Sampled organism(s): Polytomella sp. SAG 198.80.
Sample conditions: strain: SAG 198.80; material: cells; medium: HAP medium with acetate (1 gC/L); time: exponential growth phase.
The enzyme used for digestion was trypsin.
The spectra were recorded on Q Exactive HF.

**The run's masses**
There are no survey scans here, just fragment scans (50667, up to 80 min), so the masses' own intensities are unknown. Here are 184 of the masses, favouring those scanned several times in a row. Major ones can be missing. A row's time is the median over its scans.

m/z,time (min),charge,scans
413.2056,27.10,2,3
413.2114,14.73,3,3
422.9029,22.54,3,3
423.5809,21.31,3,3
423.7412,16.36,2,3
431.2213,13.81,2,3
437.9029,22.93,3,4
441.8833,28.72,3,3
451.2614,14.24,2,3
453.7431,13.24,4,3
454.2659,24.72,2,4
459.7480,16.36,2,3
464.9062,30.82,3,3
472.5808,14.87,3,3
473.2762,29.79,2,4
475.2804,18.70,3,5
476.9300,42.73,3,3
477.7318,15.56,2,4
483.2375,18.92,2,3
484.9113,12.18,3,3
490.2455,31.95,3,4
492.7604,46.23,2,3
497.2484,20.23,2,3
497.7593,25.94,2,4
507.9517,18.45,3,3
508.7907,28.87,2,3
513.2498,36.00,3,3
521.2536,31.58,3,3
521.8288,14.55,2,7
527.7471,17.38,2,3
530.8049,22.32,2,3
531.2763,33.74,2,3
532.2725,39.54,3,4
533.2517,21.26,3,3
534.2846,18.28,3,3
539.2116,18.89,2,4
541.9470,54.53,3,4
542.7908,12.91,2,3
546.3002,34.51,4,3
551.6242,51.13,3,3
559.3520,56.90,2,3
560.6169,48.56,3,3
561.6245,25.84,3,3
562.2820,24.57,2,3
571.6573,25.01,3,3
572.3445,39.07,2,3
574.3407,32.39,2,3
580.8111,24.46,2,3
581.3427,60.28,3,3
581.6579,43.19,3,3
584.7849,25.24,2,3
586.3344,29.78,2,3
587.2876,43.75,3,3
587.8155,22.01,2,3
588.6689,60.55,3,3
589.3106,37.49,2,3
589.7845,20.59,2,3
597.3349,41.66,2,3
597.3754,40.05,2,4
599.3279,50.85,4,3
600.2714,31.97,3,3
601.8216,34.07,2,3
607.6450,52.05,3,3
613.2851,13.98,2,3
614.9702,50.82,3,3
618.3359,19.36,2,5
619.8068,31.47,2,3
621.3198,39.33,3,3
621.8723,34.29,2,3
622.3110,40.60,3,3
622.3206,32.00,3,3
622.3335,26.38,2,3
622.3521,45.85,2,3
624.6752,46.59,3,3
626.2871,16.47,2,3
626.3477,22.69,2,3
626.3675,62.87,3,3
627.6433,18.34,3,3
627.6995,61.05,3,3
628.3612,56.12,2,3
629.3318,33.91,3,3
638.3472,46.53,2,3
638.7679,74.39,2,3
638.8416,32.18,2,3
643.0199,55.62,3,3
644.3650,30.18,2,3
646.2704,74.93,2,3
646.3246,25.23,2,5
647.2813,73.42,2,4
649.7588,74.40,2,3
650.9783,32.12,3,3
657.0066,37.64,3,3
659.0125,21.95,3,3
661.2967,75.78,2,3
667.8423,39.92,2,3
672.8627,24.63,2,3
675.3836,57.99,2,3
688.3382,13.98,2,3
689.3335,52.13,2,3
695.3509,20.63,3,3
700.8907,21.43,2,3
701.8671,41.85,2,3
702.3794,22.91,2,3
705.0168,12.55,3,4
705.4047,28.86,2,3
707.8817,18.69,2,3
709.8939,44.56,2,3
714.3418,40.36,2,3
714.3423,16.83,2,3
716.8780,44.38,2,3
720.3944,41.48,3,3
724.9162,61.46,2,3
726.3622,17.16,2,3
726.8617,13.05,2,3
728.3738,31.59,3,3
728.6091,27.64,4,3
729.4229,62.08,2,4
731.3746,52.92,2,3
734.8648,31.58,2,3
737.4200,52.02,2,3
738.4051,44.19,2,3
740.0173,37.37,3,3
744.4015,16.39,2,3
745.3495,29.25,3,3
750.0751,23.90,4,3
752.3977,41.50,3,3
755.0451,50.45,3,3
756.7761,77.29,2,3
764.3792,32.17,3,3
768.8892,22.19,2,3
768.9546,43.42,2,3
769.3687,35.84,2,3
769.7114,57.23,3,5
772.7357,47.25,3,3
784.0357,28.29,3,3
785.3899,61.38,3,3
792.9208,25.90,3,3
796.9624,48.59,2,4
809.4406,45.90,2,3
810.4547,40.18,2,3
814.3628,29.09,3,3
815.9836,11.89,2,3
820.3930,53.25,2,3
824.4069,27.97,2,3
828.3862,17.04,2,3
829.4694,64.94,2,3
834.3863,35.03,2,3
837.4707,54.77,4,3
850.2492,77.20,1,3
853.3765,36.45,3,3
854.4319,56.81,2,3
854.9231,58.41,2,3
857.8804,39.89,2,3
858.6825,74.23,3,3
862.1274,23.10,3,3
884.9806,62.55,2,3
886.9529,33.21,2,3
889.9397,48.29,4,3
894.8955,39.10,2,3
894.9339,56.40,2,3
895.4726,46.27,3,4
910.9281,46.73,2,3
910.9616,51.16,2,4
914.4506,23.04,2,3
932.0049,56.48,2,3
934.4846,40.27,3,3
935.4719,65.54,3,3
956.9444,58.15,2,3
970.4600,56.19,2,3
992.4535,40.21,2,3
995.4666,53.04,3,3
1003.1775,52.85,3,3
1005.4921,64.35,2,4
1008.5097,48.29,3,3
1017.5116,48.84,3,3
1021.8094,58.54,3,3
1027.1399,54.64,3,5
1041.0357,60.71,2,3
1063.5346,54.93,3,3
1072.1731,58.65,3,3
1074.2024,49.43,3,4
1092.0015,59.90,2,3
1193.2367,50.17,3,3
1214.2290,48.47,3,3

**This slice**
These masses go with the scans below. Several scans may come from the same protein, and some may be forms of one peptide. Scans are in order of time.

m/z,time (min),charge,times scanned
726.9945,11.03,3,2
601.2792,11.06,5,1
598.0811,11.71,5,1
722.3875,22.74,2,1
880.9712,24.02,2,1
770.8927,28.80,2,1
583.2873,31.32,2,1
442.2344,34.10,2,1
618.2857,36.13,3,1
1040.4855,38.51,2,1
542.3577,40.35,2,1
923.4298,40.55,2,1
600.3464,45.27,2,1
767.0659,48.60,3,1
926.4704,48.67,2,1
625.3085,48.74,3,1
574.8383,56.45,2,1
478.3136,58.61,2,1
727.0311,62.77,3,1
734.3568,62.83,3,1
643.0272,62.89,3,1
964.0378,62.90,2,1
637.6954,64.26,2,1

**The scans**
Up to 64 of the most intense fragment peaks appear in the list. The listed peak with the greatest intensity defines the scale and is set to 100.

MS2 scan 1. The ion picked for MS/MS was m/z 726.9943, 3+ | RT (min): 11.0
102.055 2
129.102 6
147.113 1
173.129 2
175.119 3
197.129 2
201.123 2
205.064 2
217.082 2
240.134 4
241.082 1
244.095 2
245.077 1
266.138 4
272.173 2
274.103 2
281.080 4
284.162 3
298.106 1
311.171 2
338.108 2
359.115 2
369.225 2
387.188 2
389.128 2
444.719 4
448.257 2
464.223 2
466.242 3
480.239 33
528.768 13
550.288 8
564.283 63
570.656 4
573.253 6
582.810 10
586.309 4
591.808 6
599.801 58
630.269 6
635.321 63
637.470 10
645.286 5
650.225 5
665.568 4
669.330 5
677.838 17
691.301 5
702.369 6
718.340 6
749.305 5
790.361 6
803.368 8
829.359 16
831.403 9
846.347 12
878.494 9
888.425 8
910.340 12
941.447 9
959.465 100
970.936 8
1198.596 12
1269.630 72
Top hit: TVVHQHEGAPAAAPVSSSDGM[Oxidation]D (prob. 99%)
Protein: CHCH domain-containing protein (PPAR00522_LOCUS16366, A0A7S0YJP9, Polytomella parva)
Peak annotations: y2 281.080, y3 338.108, y9 910.340, b2 201.123, b6 702.369, b7 831.403, b8 888.425, b8++ 444.719, b9 959.465, b9++ 480.239, b10++ 528.768, b11++ 564.283, b12 1198.596, b12++ 599.801, b13 1269.630, b13++ 635.321, y2-CH4SO 217.082, y3-CH4SO 274.103, y4-CH4SO 389.128, y7-CH4SO 650.225, y9-CH4SO 846.347, b9-H2O 941.447, a2 173.129, internal PV 197.129, internal GM[Oxidation] 205.064, internal APA 240.134, internal PVS 284.162, internal APAA 311.171, internal PVSSSD 573.253, E immonium 102.055

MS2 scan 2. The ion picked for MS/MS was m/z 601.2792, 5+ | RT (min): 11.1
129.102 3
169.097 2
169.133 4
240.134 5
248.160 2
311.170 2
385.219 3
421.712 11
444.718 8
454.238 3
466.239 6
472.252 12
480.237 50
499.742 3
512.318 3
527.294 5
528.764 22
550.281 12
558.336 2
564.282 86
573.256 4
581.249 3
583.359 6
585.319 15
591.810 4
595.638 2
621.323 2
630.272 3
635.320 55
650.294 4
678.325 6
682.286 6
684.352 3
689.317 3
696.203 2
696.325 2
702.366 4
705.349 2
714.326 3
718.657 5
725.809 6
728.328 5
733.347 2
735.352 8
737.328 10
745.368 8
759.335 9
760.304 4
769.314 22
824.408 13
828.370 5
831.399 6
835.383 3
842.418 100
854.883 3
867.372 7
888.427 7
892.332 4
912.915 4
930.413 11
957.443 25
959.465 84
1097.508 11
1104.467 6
Relative to scan 1, the neutral mass is about 823.40 Da heavier. Recurring here: scan 1's b6, b8, b8++, b9, b9++, b10++, b11++ and b13++.
Top hit: TVVHQHEGAPAAAPVSSSDGM[Oxidation]DPC[Carbamidomethyl]ISHTK (prob. 99%)
Protein: CHCH domain-containing protein (PPAR00522_LOCUS16366, A0A7S0YJP9, Polytomella parva)
Peak annotations: y2 248.160, y3 385.219, y4 472.252, y6 745.368, y7 842.418, y7++ 421.712, y8 957.443, y10++ 581.249, y12++ 682.286, y14++ 769.314, y16++ 867.372, b6 702.366, b8 888.427, b8++ 444.718, b9 959.465, b9++ 480.237, b10++ 528.764, b11++ 564.282, b13++ 635.320, y1-H2O 129.102, y4-H2O 454.238, y7-H2O 824.408, y10-CH4SO 1097.508, y14-H2O++ 760.304, b6-H2O 684.352, internal AP 169.097, internal APA 240.134, internal APAA 311.170

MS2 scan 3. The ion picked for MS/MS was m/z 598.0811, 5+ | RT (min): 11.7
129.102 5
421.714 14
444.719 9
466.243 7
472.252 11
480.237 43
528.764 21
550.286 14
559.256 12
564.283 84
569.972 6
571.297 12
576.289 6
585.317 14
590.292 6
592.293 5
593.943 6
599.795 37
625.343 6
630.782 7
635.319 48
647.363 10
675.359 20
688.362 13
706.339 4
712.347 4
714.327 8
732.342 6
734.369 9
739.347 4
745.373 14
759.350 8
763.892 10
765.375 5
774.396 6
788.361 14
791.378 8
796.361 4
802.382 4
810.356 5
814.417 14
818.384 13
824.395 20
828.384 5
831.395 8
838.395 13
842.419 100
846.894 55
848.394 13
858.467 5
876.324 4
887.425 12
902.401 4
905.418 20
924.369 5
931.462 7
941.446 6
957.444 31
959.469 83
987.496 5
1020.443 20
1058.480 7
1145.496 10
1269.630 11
Compared with scan 2, this peptide measures about 15.99 Da lighter. Recurring here: scan 2's b10++, b11++, b13++, y4, y6, y7, y7++ and y8.
Top hit: TVVHQHEGAPAAAPVSSSDGMDPC[Carbamidomethyl]ISHTK (prob. 90%)
Protein: CHCH domain-containing protein (PPAR00522_LOCUS16366, A0A7S0YJP9, Polytomella parva)
Peak annotations: y4 472.252, y6 745.373, y7 842.419, y7++ 421.714, y8 957.444, y10 1145.496, b8++ 444.719, b9 959.469, b9++ 480.237, b10++ 528.764, b11++ 564.283, b12++ 599.795, b13 1269.630, b13++ 635.319, b18+++ 576.289, y1-H2O 129.102

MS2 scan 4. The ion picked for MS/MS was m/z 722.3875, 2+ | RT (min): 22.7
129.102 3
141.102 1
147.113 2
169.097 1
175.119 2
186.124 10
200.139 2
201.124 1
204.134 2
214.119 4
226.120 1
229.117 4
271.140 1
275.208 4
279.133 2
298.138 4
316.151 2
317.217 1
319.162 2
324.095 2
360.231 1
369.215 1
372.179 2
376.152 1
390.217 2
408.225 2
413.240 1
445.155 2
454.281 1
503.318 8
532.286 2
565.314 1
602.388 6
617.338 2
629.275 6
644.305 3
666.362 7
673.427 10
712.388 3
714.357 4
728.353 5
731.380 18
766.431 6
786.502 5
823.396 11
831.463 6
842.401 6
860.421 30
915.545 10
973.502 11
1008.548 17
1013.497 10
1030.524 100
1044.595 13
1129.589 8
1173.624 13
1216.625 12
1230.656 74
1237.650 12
Top hit: NVGEEELAVLDKK (prob. 99%)
Protein: Nop domain-containing protein (PPAR00522_LOCUS10683, A0A7S0YG14, Polytomella parva)
Peak annotations: y1 147.113, y2 275.208, y4 503.318, y5 602.388, y6 673.427, y7 786.502, y8 915.545, y9 1044.595, y10 1173.624, y11 1230.656, b2 214.119, b3 271.140, y1-H2O 129.102, a2 186.124, internal EEL 372.179, internal ELAV 413.240, internal GEEE 445.155

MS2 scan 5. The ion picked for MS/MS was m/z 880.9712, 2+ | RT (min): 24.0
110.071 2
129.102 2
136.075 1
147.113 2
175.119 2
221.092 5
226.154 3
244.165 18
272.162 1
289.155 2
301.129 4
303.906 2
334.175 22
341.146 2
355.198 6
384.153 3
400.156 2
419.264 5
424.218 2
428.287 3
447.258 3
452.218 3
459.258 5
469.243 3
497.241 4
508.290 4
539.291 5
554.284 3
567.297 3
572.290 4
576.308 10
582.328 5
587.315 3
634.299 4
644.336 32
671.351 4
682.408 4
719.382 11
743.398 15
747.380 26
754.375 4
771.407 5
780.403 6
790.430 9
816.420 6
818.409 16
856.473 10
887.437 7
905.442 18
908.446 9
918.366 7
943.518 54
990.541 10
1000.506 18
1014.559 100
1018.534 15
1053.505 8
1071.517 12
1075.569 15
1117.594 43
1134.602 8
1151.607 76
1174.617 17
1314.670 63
Top hit: YGLIYHASLVGQSQPK (prob. 99%)
Protein: Nop domain-containing protein (PPAR00522_LOCUS10683, A0A7S0YG14, Polytomella parva)
Peak annotations: y1 147.113, y2 244.165, y4 459.258, y5 587.315, y6 644.336, y7 743.398, y8 856.473, y9 943.518, y10 1014.559, y11 1151.607, y11++ 576.308, y12 1314.670, b2 221.092, b3 334.175, b4 447.258, b6 747.380, b7 818.409, b8 905.442, b9 1018.534, b10 1117.594, b11 1174.617, y1-H2O 129.102, y2-H2O 226.154, y3-NH3 355.198, y11-NH3 1134.602, y11-H2O++ 567.297, y15-H2O++ 790.430, b8-H2O 887.437, b9-H2O 1000.506, a4 419.264, a6 719.382, a9 990.541, internal YH 301.129, H immonium 110.071, Y immonium 136.075

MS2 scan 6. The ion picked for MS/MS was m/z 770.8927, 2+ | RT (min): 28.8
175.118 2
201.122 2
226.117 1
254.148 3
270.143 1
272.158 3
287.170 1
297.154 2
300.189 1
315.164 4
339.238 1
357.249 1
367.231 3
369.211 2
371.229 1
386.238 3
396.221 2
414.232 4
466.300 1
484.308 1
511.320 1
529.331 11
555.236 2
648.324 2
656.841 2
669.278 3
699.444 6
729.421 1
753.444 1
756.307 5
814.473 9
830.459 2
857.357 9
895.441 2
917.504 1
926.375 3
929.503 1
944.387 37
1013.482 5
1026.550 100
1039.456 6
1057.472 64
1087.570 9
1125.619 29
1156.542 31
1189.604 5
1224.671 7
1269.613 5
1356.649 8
Top hit: LASLVISTSSYEDR (prob. 99%)
Protein: Stalled ribosome sensor GCN1-like N-terminal domain-containing protein (PPAR00522_LOCUS9794, A0A7S0YD09, Polytomella parva)
Peak annotations: y1 175.118, y5 669.278, y6 756.307, y7 857.357, y8 944.387, y9 1057.472, y10 1156.542, y11 1269.613, y12 1356.649, b3 272.158, b5 484.308, y8-H2O 926.375, y9-H2O 1039.456, b3-H2O 254.148, b4-H2O 367.231, b5-H2O 466.300, internal SL 201.122, internal SLV 300.189

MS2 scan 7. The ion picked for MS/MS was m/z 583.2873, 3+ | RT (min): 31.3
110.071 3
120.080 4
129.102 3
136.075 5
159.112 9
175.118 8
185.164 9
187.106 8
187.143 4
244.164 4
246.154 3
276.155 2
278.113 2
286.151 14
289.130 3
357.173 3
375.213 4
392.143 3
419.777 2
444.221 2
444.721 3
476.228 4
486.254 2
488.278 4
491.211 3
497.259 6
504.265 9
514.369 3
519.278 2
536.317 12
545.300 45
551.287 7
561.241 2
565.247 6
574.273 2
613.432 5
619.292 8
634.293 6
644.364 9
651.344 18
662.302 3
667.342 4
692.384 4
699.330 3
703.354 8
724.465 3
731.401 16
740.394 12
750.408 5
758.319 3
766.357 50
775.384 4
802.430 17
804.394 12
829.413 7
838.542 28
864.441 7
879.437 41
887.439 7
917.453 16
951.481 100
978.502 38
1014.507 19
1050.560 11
Top hit: VDALGDYPDASVGLEAR (prob. 99%)
Protein: Nop domain-containing protein (PPAR00522_LOCUS10683, A0A7S0YG14, Polytomella parva)
Peak annotations: y1 175.118, y2 246.154, y4 488.278, y5 545.300, y6 644.364, y7 731.401, y8 802.430, y9 917.453, y10 1014.507, a2 187.106, internal DALG 357.173, Y immonium 136.075

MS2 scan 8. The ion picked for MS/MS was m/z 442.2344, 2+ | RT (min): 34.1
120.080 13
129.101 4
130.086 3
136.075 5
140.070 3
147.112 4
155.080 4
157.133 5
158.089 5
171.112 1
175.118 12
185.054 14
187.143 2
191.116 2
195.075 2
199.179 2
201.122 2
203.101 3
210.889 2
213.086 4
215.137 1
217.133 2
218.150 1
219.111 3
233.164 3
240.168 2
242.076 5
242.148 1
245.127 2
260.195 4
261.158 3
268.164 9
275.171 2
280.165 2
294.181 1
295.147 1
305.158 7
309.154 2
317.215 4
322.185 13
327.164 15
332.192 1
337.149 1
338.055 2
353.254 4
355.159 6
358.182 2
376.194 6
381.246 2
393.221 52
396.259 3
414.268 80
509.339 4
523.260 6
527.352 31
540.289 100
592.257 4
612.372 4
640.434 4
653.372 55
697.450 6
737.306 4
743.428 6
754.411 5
Top hit: ETLFAFR (prob. 99%)
Protein: Stalled ribosome sensor GCN1-like N-terminal domain-containing protein (PPAR00522_LOCUS9794, A0A7S0YD09, Polytomella parva)
Peak annotations: y1 175.118, y2 322.185, y3 393.221, y4 540.289, y5 653.372, y1-NH3 158.089, y2-NH3 305.158, y3-NH3 376.194, y4-NH3 523.260, b2-H2O 213.086, a2 203.101, internal TL-CO 187.143, internal FA-CO 191.116, internal TL 215.137, internal FA 219.111, internal LF-CO 233.164, internal LF 261.158, internal LFA 332.192, F immonium 120.080

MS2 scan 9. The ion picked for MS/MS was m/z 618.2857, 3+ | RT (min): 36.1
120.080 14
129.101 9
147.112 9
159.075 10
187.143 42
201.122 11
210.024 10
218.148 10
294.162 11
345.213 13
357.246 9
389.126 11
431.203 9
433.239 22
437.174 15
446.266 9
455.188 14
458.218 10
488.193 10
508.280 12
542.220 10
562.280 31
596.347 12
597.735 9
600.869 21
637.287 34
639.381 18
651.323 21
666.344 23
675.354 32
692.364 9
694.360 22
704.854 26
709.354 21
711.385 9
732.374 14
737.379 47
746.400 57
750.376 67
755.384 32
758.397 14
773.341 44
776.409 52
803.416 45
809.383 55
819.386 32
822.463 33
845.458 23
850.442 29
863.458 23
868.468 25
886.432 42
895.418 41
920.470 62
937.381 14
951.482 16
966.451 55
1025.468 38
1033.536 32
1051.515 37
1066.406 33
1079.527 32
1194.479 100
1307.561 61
Top hit: DASDVAQDFQTLESAQK (prob. 90%)
Protein: Nop domain-containing protein (PPAR00522_LOCUS10683, A0A7S0YG14, Polytomella parva)
Peak annotations: y1 147.112, y4 433.239, y5 562.280, y6 675.354, y7 776.409, b4 389.126, b5 488.193, y1-H2O 129.101, y7-H2O 758.397, y9-H2O 1033.536, a2 159.075, F immonium 120.080

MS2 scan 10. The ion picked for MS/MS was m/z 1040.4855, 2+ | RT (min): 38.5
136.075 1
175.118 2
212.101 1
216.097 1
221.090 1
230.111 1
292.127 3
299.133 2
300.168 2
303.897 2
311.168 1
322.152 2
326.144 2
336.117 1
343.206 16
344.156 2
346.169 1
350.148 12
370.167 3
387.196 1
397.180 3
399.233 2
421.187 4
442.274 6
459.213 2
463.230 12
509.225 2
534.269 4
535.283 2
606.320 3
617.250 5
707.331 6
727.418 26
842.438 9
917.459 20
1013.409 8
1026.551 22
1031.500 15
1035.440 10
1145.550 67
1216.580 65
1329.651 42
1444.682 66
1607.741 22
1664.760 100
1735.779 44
Top hit: GSAGAAGYDLASSEDWVVPAR at M+1 (prob. 99%)
Protein: Deoxyuridine 5'-triphosphate nucleotidohydrolase (PPAR00522_LOCUS9159, A0A7S0V2X7, Polytomella parva)
Peak annotations: y1 175.118, y3 343.206, y4 442.274, y6 727.418, y7 842.438, y10 1145.550, y11 1216.580, y12 1329.651, y13 1444.682, y14 1607.741, y15 1664.760, y16 1735.779, b3 216.097, b5 344.156, b5-H2O 326.144, b6-H2O 397.180, internal GY 221.090, internal AGY 292.127, internal GYD 336.117, Y immonium 136.075

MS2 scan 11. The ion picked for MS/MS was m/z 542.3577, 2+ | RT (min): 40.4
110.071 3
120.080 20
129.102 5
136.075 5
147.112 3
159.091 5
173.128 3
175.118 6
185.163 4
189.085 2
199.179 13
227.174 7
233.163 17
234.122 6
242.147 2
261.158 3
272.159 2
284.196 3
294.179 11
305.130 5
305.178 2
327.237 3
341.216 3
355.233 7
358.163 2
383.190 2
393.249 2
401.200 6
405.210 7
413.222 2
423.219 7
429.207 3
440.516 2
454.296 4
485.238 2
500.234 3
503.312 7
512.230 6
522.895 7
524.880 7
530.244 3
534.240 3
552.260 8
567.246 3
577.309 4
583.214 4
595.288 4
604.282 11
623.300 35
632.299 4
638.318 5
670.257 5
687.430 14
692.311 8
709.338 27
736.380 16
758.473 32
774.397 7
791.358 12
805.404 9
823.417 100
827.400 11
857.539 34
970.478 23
Top hit: LLVAALVVGTK (prob. 90%)
Protein: Stalled ribosome sensor GCN1-like N-terminal domain-containing protein (PPAR00522_LOCUS9794, A0A7S0YD09, Polytomella parva)
Peak annotations: y1 147.112, y3 305.178, y5 503.312, y7 687.430, y8 758.473, y9 857.539, b2 227.174, y1-H2O 129.102, a2 199.179

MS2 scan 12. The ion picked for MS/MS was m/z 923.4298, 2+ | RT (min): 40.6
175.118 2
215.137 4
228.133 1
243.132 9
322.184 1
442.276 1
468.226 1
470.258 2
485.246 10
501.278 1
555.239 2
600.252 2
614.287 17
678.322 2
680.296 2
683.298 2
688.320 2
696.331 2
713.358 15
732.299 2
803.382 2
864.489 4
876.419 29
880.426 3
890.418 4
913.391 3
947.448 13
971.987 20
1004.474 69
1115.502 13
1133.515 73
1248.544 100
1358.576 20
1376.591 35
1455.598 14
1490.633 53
Top hit: LELNQDEGAYVEYFR (prob. 99%)
Protein: Translocation protein SEC62 (PPAR00522_LOCUS10353, A0A7S0YFT9, Polytomella parva)
Peak annotations: y1 175.118, y2 322.184, y3 485.246, y4 614.287, y5 713.358, y6 876.419, y7 947.448, y8 1004.474, y10 1248.544, y11 1376.591, y12 1490.633, b2 243.132, b4 470.258, y3-NH3 468.226, y5-NH3 696.331, y11-H2O 1358.576, y11-NH3++ 680.296, b10-H2O 1115.502, a2 215.137, internal LN 228.133, internal YVEY 555.239

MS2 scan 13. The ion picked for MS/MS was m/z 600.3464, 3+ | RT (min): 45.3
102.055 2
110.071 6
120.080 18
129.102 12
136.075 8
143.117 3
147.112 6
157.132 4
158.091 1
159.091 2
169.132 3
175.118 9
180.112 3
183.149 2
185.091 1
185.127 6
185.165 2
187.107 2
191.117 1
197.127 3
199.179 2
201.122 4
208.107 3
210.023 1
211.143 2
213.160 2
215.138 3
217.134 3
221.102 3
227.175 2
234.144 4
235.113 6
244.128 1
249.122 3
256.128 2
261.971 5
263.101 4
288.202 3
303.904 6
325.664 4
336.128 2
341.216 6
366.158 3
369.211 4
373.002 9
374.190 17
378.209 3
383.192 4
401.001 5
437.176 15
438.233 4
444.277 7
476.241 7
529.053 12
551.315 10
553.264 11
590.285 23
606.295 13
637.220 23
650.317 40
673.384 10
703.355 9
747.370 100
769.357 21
Top hit: AIVPTGISIVVPPGTYGR at M+2 (prob. 75%)
Protein: Deoxyuridine 5'-triphosphate nucleotidohydrolase (PPAR00522_LOCUS9159, A0A7S0V2X7, Polytomella parva), if the peptide is right
Peak annotations: y1 175.118, y5 553.264, y6 650.317, y6++ 325.664, y7 747.370, y7++ 374.190, b2 185.127, y1-NH3 158.091, a2 157.132, internal PTG 256.128, internal PTGI 369.211, Y immonium 136.075

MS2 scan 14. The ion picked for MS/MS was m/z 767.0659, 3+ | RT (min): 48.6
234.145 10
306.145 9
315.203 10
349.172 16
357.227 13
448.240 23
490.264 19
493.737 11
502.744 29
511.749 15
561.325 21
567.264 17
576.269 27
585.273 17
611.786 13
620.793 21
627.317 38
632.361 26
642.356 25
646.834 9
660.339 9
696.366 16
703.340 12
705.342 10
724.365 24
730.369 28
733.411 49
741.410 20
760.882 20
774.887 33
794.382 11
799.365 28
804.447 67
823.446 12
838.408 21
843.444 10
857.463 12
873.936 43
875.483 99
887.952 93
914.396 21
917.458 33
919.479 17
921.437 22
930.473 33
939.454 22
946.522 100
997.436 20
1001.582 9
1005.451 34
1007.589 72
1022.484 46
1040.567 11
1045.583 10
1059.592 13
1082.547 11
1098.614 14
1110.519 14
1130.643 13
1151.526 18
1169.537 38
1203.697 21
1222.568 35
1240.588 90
Top hit: AFTKFENTTEALAAATALVDSK (prob. 99%)
Protein: Nop domain-containing protein (PPAR00522_LOCUS10683, A0A7S0YG14, Polytomella parva)
Peak annotations: y2 234.145, y3 349.172, y4 448.240, y5 561.325, y6 632.361, y7 733.411, y8 804.447, y9 875.483, y10 946.522, y11 1059.592, y12 1130.643, b6 724.365, b7 838.408, b8 939.454, b10 1169.537, b10++ 585.273, b11 1240.588, b11++ 620.793, y9-H2O 857.463, b8-H2O 921.437, b9-H2O 1022.484, b9-H2O++ 511.749, b10-H2O 1151.526, b10-H2O++ 576.269, b11-H2O 1222.568, b11-H2O++ 611.786, b15-H2O++ 774.887

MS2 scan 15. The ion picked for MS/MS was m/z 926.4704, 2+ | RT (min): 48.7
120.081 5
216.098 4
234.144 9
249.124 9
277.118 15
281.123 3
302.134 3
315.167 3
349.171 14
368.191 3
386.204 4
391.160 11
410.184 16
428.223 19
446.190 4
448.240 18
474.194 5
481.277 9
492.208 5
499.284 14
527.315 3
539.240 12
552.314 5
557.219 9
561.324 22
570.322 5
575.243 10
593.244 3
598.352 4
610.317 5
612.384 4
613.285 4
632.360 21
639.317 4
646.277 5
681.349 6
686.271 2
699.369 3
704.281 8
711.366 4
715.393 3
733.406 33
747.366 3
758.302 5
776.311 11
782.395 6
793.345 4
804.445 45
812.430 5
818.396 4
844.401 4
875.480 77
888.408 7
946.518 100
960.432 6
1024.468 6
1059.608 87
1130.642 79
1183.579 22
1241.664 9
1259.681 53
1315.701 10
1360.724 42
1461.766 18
Against scan 14, the neutral mass is about 447.25 Da lighter. The peaks in common include that scan's y5, y6, y7, y8, y9, y10, y11 and y12. Shifted by that mass: that scan's b6 to 277.118 (b2 here), b7 to 391.160 (b3 here), b8 to 492.208 (b4 here).
Top hit: FENTTEALAAATALVDSK (prob. 99%)
Protein: Nop domain-containing protein (PPAR00522_LOCUS10683, A0A7S0YG14, Polytomella parva)
Peak annotations: y2 234.144, y3 349.171, y4 448.240, y5 561.324, y6 632.360, y7 733.406, y8 804.445, y9 875.480, y10 946.518, y11 1059.608, y12 1130.642, y13 1259.681, y14 1360.724, y15 1461.766, b2 277.118, b3 391.160, b4 492.208, y7-H2O 715.393, y13-H2O 1241.664, b4-H2O 474.194, b5-H2O 575.243, b6-H2O 704.281, b7-NH3 776.311, b8-H2O 888.408, b9-NH3 960.432, a2 249.124, internal NT 216.098, internal TEA 302.134, internal AAAT 315.167, internal ENTT 446.190, F immonium 120.081

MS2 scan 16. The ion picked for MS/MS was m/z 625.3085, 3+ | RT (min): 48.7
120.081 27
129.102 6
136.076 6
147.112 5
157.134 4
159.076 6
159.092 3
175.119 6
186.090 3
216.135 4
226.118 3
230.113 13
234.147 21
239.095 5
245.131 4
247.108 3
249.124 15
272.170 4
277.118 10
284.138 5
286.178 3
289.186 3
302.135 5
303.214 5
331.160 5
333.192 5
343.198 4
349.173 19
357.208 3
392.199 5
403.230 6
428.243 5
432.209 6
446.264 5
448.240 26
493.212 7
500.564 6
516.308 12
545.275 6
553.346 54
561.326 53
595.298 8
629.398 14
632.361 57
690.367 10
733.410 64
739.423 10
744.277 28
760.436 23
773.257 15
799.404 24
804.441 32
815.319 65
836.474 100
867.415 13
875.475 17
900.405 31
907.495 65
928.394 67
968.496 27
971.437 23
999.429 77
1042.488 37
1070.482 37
Relative to scan 15, this peptide measures about 21.98 Da heavier. The peaks in common include that scan's y2, y3, y4, y5, y6, y7, y8 and y9.
Top hit: FENTTEALAAATALVDSK, carrying a sodium ion in place of a proton (+21.982 Da) at an undetermined site (prob. 90%)
Protein: Nop domain-containing protein (PPAR00522_LOCUS10683, A0A7S0YG14, Polytomella parva)
Peak annotations: y1 147.112, y2 234.147, y3 349.173, y4 448.240, y5 561.326, y6 632.361, y7 733.410, y8 804.441, y9 875.475, y16++ 799.404, b2 277.118, b6 744.277, b7 815.319, b8 928.394, b9 999.429, b10 1070.482, y1-H2O 129.102, y2-H2O 216.135, y3-H2O 331.160, a2 249.124, a8 900.405, a9 971.437, internal TAL 286.178, internal VDS 302.135, F immonium 120.081

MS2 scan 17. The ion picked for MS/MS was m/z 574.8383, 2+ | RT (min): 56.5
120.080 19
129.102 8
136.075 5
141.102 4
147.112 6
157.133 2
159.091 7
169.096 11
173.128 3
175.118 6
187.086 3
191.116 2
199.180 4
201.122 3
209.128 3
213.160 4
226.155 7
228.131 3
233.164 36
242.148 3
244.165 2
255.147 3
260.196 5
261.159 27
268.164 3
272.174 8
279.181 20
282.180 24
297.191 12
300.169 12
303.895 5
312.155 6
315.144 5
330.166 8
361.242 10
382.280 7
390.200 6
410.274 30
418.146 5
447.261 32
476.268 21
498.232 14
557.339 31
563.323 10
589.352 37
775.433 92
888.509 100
Top hit: IFLWLDTLK (prob. 99%)
Protein: Stalled ribosome sensor GCN1-like N-terminal domain-containing protein (PPAR00522_LOCUS9794, A0A7S0YD09, Polytomella parva)
Peak annotations: y1 147.112, y2 260.196, y3 361.242, y4 476.268, y5 589.352, y6 775.433, y7 888.509, b2 261.159, y1-H2O 129.102, a2 233.164, internal LW-CO 272.174, internal LW 300.169, internal LDT-H2O 312.155, internal LDT 330.166, F immonium 120.080, W immonium 159.091

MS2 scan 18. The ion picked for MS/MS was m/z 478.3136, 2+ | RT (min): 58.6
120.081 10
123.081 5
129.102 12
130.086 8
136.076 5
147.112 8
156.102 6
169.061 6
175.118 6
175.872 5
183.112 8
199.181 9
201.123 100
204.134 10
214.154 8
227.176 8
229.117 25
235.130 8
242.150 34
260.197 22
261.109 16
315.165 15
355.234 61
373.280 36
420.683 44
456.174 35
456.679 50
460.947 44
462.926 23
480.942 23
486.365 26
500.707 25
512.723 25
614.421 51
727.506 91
Top hit: DLLQILLK (prob. 99%)
Protein: Translocation protein SEC62 (PPAR00522_LOCUS10353, A0A7S0YFT9, Polytomella parva)
Peak annotations: y1 147.112, y2 260.197, y3 373.280, y4 486.365, y5 614.421, y6 727.506, b2 229.117, y1-H2O 129.102, y1-NH3 130.086, a2 201.123, internal LL-CO 199.181, internal LQ-CO 214.154, internal LL 227.176, internal LQ 242.150, internal LLQ 355.234

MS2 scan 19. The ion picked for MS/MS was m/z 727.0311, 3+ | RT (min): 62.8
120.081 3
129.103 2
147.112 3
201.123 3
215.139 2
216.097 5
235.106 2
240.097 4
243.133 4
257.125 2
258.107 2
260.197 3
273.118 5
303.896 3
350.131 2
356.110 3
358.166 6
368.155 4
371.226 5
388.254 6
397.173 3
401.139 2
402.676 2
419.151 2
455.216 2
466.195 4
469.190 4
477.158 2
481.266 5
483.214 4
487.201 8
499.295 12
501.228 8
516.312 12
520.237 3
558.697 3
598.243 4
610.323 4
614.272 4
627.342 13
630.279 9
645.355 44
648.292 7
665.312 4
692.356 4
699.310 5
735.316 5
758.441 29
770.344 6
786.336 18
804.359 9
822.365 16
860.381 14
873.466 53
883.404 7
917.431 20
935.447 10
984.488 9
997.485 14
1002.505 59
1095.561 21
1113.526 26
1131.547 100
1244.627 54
Top hit: SQGLDFSSILEEDIEQQLK (prob. 99%)
Protein: Nop domain-containing protein (PPAR00522_LOCUS10683, A0A7S0YG14, Polytomella parva)
Peak annotations: y1 147.112, y2 260.197, y3 388.254, y4 516.312, y5 645.355, y6 758.441, y7 873.466, y8 1002.505, y9 1131.547, y10 1244.627, b2 216.097, b3 273.118, b5 501.228, b6 648.292, b8 822.365, b9 935.447, y1-H2O 129.103, y3-NH3 371.226, y5-H2O 627.342, y8-H2O 984.488, b5-H2O 483.214, b6-H2O 630.279, b9-H2O 917.431, internal SI 201.123, internal LE-CO 215.139, internal FS 235.106, internal EQ-H2O 240.097, internal LE 243.133, internal QQ 257.125, internal EQ 258.107, internal DFS 350.131, internal LEED 487.201, F immonium 120.081

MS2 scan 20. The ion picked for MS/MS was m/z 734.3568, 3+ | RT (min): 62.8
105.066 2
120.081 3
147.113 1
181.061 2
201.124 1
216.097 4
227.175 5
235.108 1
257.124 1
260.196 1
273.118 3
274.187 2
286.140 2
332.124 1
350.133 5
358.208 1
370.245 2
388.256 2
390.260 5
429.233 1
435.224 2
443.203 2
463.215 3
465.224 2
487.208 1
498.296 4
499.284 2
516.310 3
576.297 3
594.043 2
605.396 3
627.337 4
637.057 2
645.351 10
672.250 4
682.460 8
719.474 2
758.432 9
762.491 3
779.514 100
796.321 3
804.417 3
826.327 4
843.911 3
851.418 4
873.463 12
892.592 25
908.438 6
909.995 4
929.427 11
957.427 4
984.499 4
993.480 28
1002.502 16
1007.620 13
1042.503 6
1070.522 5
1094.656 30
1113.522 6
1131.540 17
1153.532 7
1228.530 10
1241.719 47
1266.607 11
Relative to scan 19, this peptide measures about 21.98 Da heavier. The peaks in common include that scan's y2, y3, y4, y5, y6, y7, y8 and y9. Moved by the same mass: that scan's b9 to 957.427.
Top hit: SQGLDFSSILEEDIEQQLK plus a sodium ion in place of a proton (+21.982 Da), site not determined (prob. 90%)
Protein: Nop domain-containing protein (PPAR00522_LOCUS10683, A0A7S0YG14, Polytomella parva)
Peak annotations: y1 147.113, y2 260.196, y3 388.256, y4 516.310, y5 645.351, y6 758.432, y7 873.463, y8 1002.502, y9 1131.540, y15++ 908.438, y17++ 993.480, b2 216.097, b3 273.118, b9 957.427, b10 1070.522, y3-H2O 370.245, y4-NH3 499.284, y5-H2O 627.337, y8-H2O 984.499, y9-H2O 1113.522, b8-H2O 826.327, a9 929.427, internal FSSI 435.224, F immonium 120.081

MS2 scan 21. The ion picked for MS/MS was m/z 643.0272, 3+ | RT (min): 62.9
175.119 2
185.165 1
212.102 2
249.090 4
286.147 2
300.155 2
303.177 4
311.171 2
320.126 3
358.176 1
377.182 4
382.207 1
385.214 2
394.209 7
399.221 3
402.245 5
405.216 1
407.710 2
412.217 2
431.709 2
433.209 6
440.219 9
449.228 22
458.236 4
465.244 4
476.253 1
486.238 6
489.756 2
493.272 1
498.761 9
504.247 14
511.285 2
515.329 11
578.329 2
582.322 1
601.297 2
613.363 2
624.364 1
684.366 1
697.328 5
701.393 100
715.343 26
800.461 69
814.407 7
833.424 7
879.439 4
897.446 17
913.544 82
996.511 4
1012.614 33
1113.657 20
Top hit: M[Oxidation]TAIAPNVTVLVGELVGAR (prob. 99%)
Protein: Nop domain-containing protein (PPAR00522_LOCUS10683, A0A7S0YG14, Polytomella parva)
Peak annotations: y1 175.119, y3 303.177, y4 402.245, y5 515.329, y7 701.393, y8 800.461, y9 913.544, y10 1012.614, y11 1113.657, b2 249.090, b3 320.126, b4 433.209, b5 504.247, b6 601.297, b7 715.343, b8 814.407, y3-NH3 286.147, y4-NH3 385.214, y7-NH3 684.366, b5-H2O 486.238, b7-H2O 697.328, b9-H2O 897.446, b10-H2O 996.511, a4 405.216, a5 476.253, internal PN 212.102, internal GEL 300.155, internal PNV 311.171, internal APNV 382.207, internal LVGE 399.221, internal PNVT 412.217, internal PNVTV 511.285

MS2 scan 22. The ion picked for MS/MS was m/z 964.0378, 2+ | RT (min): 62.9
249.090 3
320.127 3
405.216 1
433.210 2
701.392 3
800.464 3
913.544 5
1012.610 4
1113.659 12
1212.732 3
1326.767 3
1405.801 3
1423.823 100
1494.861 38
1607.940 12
Same neutral mass as scan 21, in a different charge state and at about the same time. Recurring here: that scan's b2, b3, b4, y7, y8, y9, y10 and y11.
Top hit: M[Oxidation]TAIAPNVTVLVGELVGAR (prob. 99%)
Protein: Nop domain-containing protein (PPAR00522_LOCUS10683, A0A7S0YG14, Polytomella parva)
Peak annotations: y7 701.392, y8 800.464, y9 913.544, y10 1012.610, y11 1113.659, y12 1212.732, y13 1326.767, y14 1423.823, y15 1494.861, y16 1607.940, b2 249.090, b3 320.127, b4 433.210, y14-H2O 1405.801, a4 405.216

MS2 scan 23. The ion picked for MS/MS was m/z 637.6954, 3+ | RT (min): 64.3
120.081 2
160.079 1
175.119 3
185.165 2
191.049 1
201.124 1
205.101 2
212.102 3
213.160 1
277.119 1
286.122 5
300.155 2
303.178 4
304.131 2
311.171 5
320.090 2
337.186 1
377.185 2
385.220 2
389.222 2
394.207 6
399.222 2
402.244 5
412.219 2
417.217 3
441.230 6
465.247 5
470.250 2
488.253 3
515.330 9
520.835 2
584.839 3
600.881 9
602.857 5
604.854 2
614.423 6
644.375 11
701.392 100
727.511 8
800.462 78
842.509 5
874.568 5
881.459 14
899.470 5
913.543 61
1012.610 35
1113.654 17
Against scan 21, this peptide measures about 16.00 Da lighter. Shared peaks include that scan's y3, y4, y5, y7, y8, y9, y10 and y11. Moved by the same mass: scan 21's b3 to 304.131, b4 to 417.217, b5 to 488.253.
Top hit: MTAIAPNVTVLVGELVGAR (prob. 99%)
Protein: Nop domain-containing protein (PPAR00522_LOCUS10683, A0A7S0YG14, Polytomella parva)
Peak annotations: y1 175.119, y3 303.178, y4 402.244, y5 515.330, y6 644.375, y7 701.392, y8 800.462, y9 913.543, y10 1012.610, y11 1113.654, b3 304.131, b4 417.217, b5 488.253, b9 899.470, y4-NH3 385.220, b3-H2O 286.122, b5-H2O 470.250, b9-H2O 881.459, a2 205.101, a4 389.222, internal VL-CO 185.165, internal VT 201.124, internal PN 212.102, internal VL 213.160, internal GEL 300.155, internal PNV 311.171, internal LVGE 399.222, internal PNVT 412.219

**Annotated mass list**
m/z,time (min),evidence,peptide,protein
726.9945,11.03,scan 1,TVVHQHEGAPAAAPVSSSDGM[Oxidation]D,CHCH domain-containing protein (A0A7S0YJP9)
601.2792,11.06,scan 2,TVVHQHEGAPAAAPVSSSDGM[Oxidation]DPC[Carbamidomethyl]ISHTK,CHCH domain-containing protein (A0A7S0YJP9)
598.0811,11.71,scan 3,TVVHQHEGAPAAAPVSSSDGMDPC[Carbamidomethyl]ISHTK,CHCH domain-containing protein (A0A7S0YJP9)
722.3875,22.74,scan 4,NVGEEELAVLDKK,Nop domain-containing protein (A0A7S0YG14)
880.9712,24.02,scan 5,YGLIYHASLVGQSQPK,Nop domain-containing protein (A0A7S0YG14)
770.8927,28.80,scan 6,LASLVISTSSYEDR,Stalled ribosome sensor GCN1-like N-terminal domain-containing protein (A0A7S0YD09)
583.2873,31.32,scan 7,VDALGDYPDASVGLEAR,Nop domain-containing protein (A0A7S0YG14)
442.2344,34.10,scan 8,ETLFAFR,Stalled ribosome sensor GCN1-like N-terminal domain-containing protein (A0A7S0YD09)
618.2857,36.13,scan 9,DASDVAQDFQTLESAQK,Nop domain-containing protein (A0A7S0YG14)
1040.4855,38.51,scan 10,GSAGAAGYDLASSEDWVVPAR at M+1,Deoxyuridine 5'-triphosphate nucleotidohydrolase (A0A7S0V2X7)
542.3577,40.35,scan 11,LLVAALVVGTK,Stalled ribosome sensor GCN1-like N-terminal domain-containing protein (A0A7S0YD09)
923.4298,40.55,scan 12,LELNQDEGAYVEYFR,Translocation protein SEC62 (A0A7S0YFT9)
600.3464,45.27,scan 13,AIVPTGISIVVPPGTYGR at M+2 (uncertain),"Deoxyuridine 5'-triphosphate nucleotidohydrolase (A0A7S0V2X7), if the peptide is right"
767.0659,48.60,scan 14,AFTKFENTTEALAAATALVDSK,Nop domain-containing protein (A0A7S0YG14)
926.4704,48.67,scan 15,FENTTEALAAATALVDSK,Nop domain-containing protein (A0A7S0YG14)
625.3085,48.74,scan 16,FENTTEALAAATALVDSK + a sodium ion in place of a proton (+21.982 Da) (site open),Nop domain-containing protein (A0A7S0YG14)
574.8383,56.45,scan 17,IFLWLDTLK,Stalled ribosome sensor GCN1-like N-terminal domain-containing protein (A0A7S0YD09)
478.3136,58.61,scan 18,DLLQILLK,Translocation protein SEC62 (A0A7S0YFT9)
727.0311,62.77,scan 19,SQGLDFSSILEEDIEQQLK,Nop domain-containing protein (A0A7S0YG14)
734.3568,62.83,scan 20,"SQGLDFSSILEEDIEQQLK and a sodium ion in place of a proton (+21.982 Da), position not fixed by the fragments",Nop domain-containing protein (A0A7S0YG14)
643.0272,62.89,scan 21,M[Oxidation]TAIAPNVTVLVGELVGAR,Nop domain-containing protein (A0A7S0YG14)
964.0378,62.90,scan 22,M[Oxidation]TAIAPNVTVLVGELVGAR,Nop domain-containing protein (A0A7S0YG14)
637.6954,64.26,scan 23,MTAIAPNVTVLVGELVGAR,Nop domain-containing protein (A0A7S0YG14)

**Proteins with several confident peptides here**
- Scans 1, 2 and 3: 2 peptides of CHCH domain-containing protein (PPAR00522_LOCUS16366, A0A7S0YJP9, Polytomella parva). These scans cover residues 114-142 of its 171 residues.
- Scans 4, 5, 7, 9, 14, 15, 16, 19, 20, 21, 22 and 23: 8 peptides of Nop domain-containing protein (PPAR00522_LOCUS10683, A0A7S0YG14, Polytomella parva). These scans cover residues 23-39, 45-66, 78-90, 214-232, 276-294, 335-350 and 369-385 of its 446 residues.
- Scans 6, 8, 11 and 17: 4 peptides of Stalled ribosome sensor GCN1-like N-terminal domain-containing protein (PPAR00522_LOCUS9794, A0A7S0YD09, Polytomella parva). These scans cover residues 20-28, 44-57, 253-259 and 598-608 of its 693 residues.
- Scans 12 and 18: 2 peptides of Translocation protein SEC62 (PPAR00522_LOCUS10353, A0A7S0YFT9, Polytomella parva). These scans cover residues 30-44 and 78-85 of its 290 residues.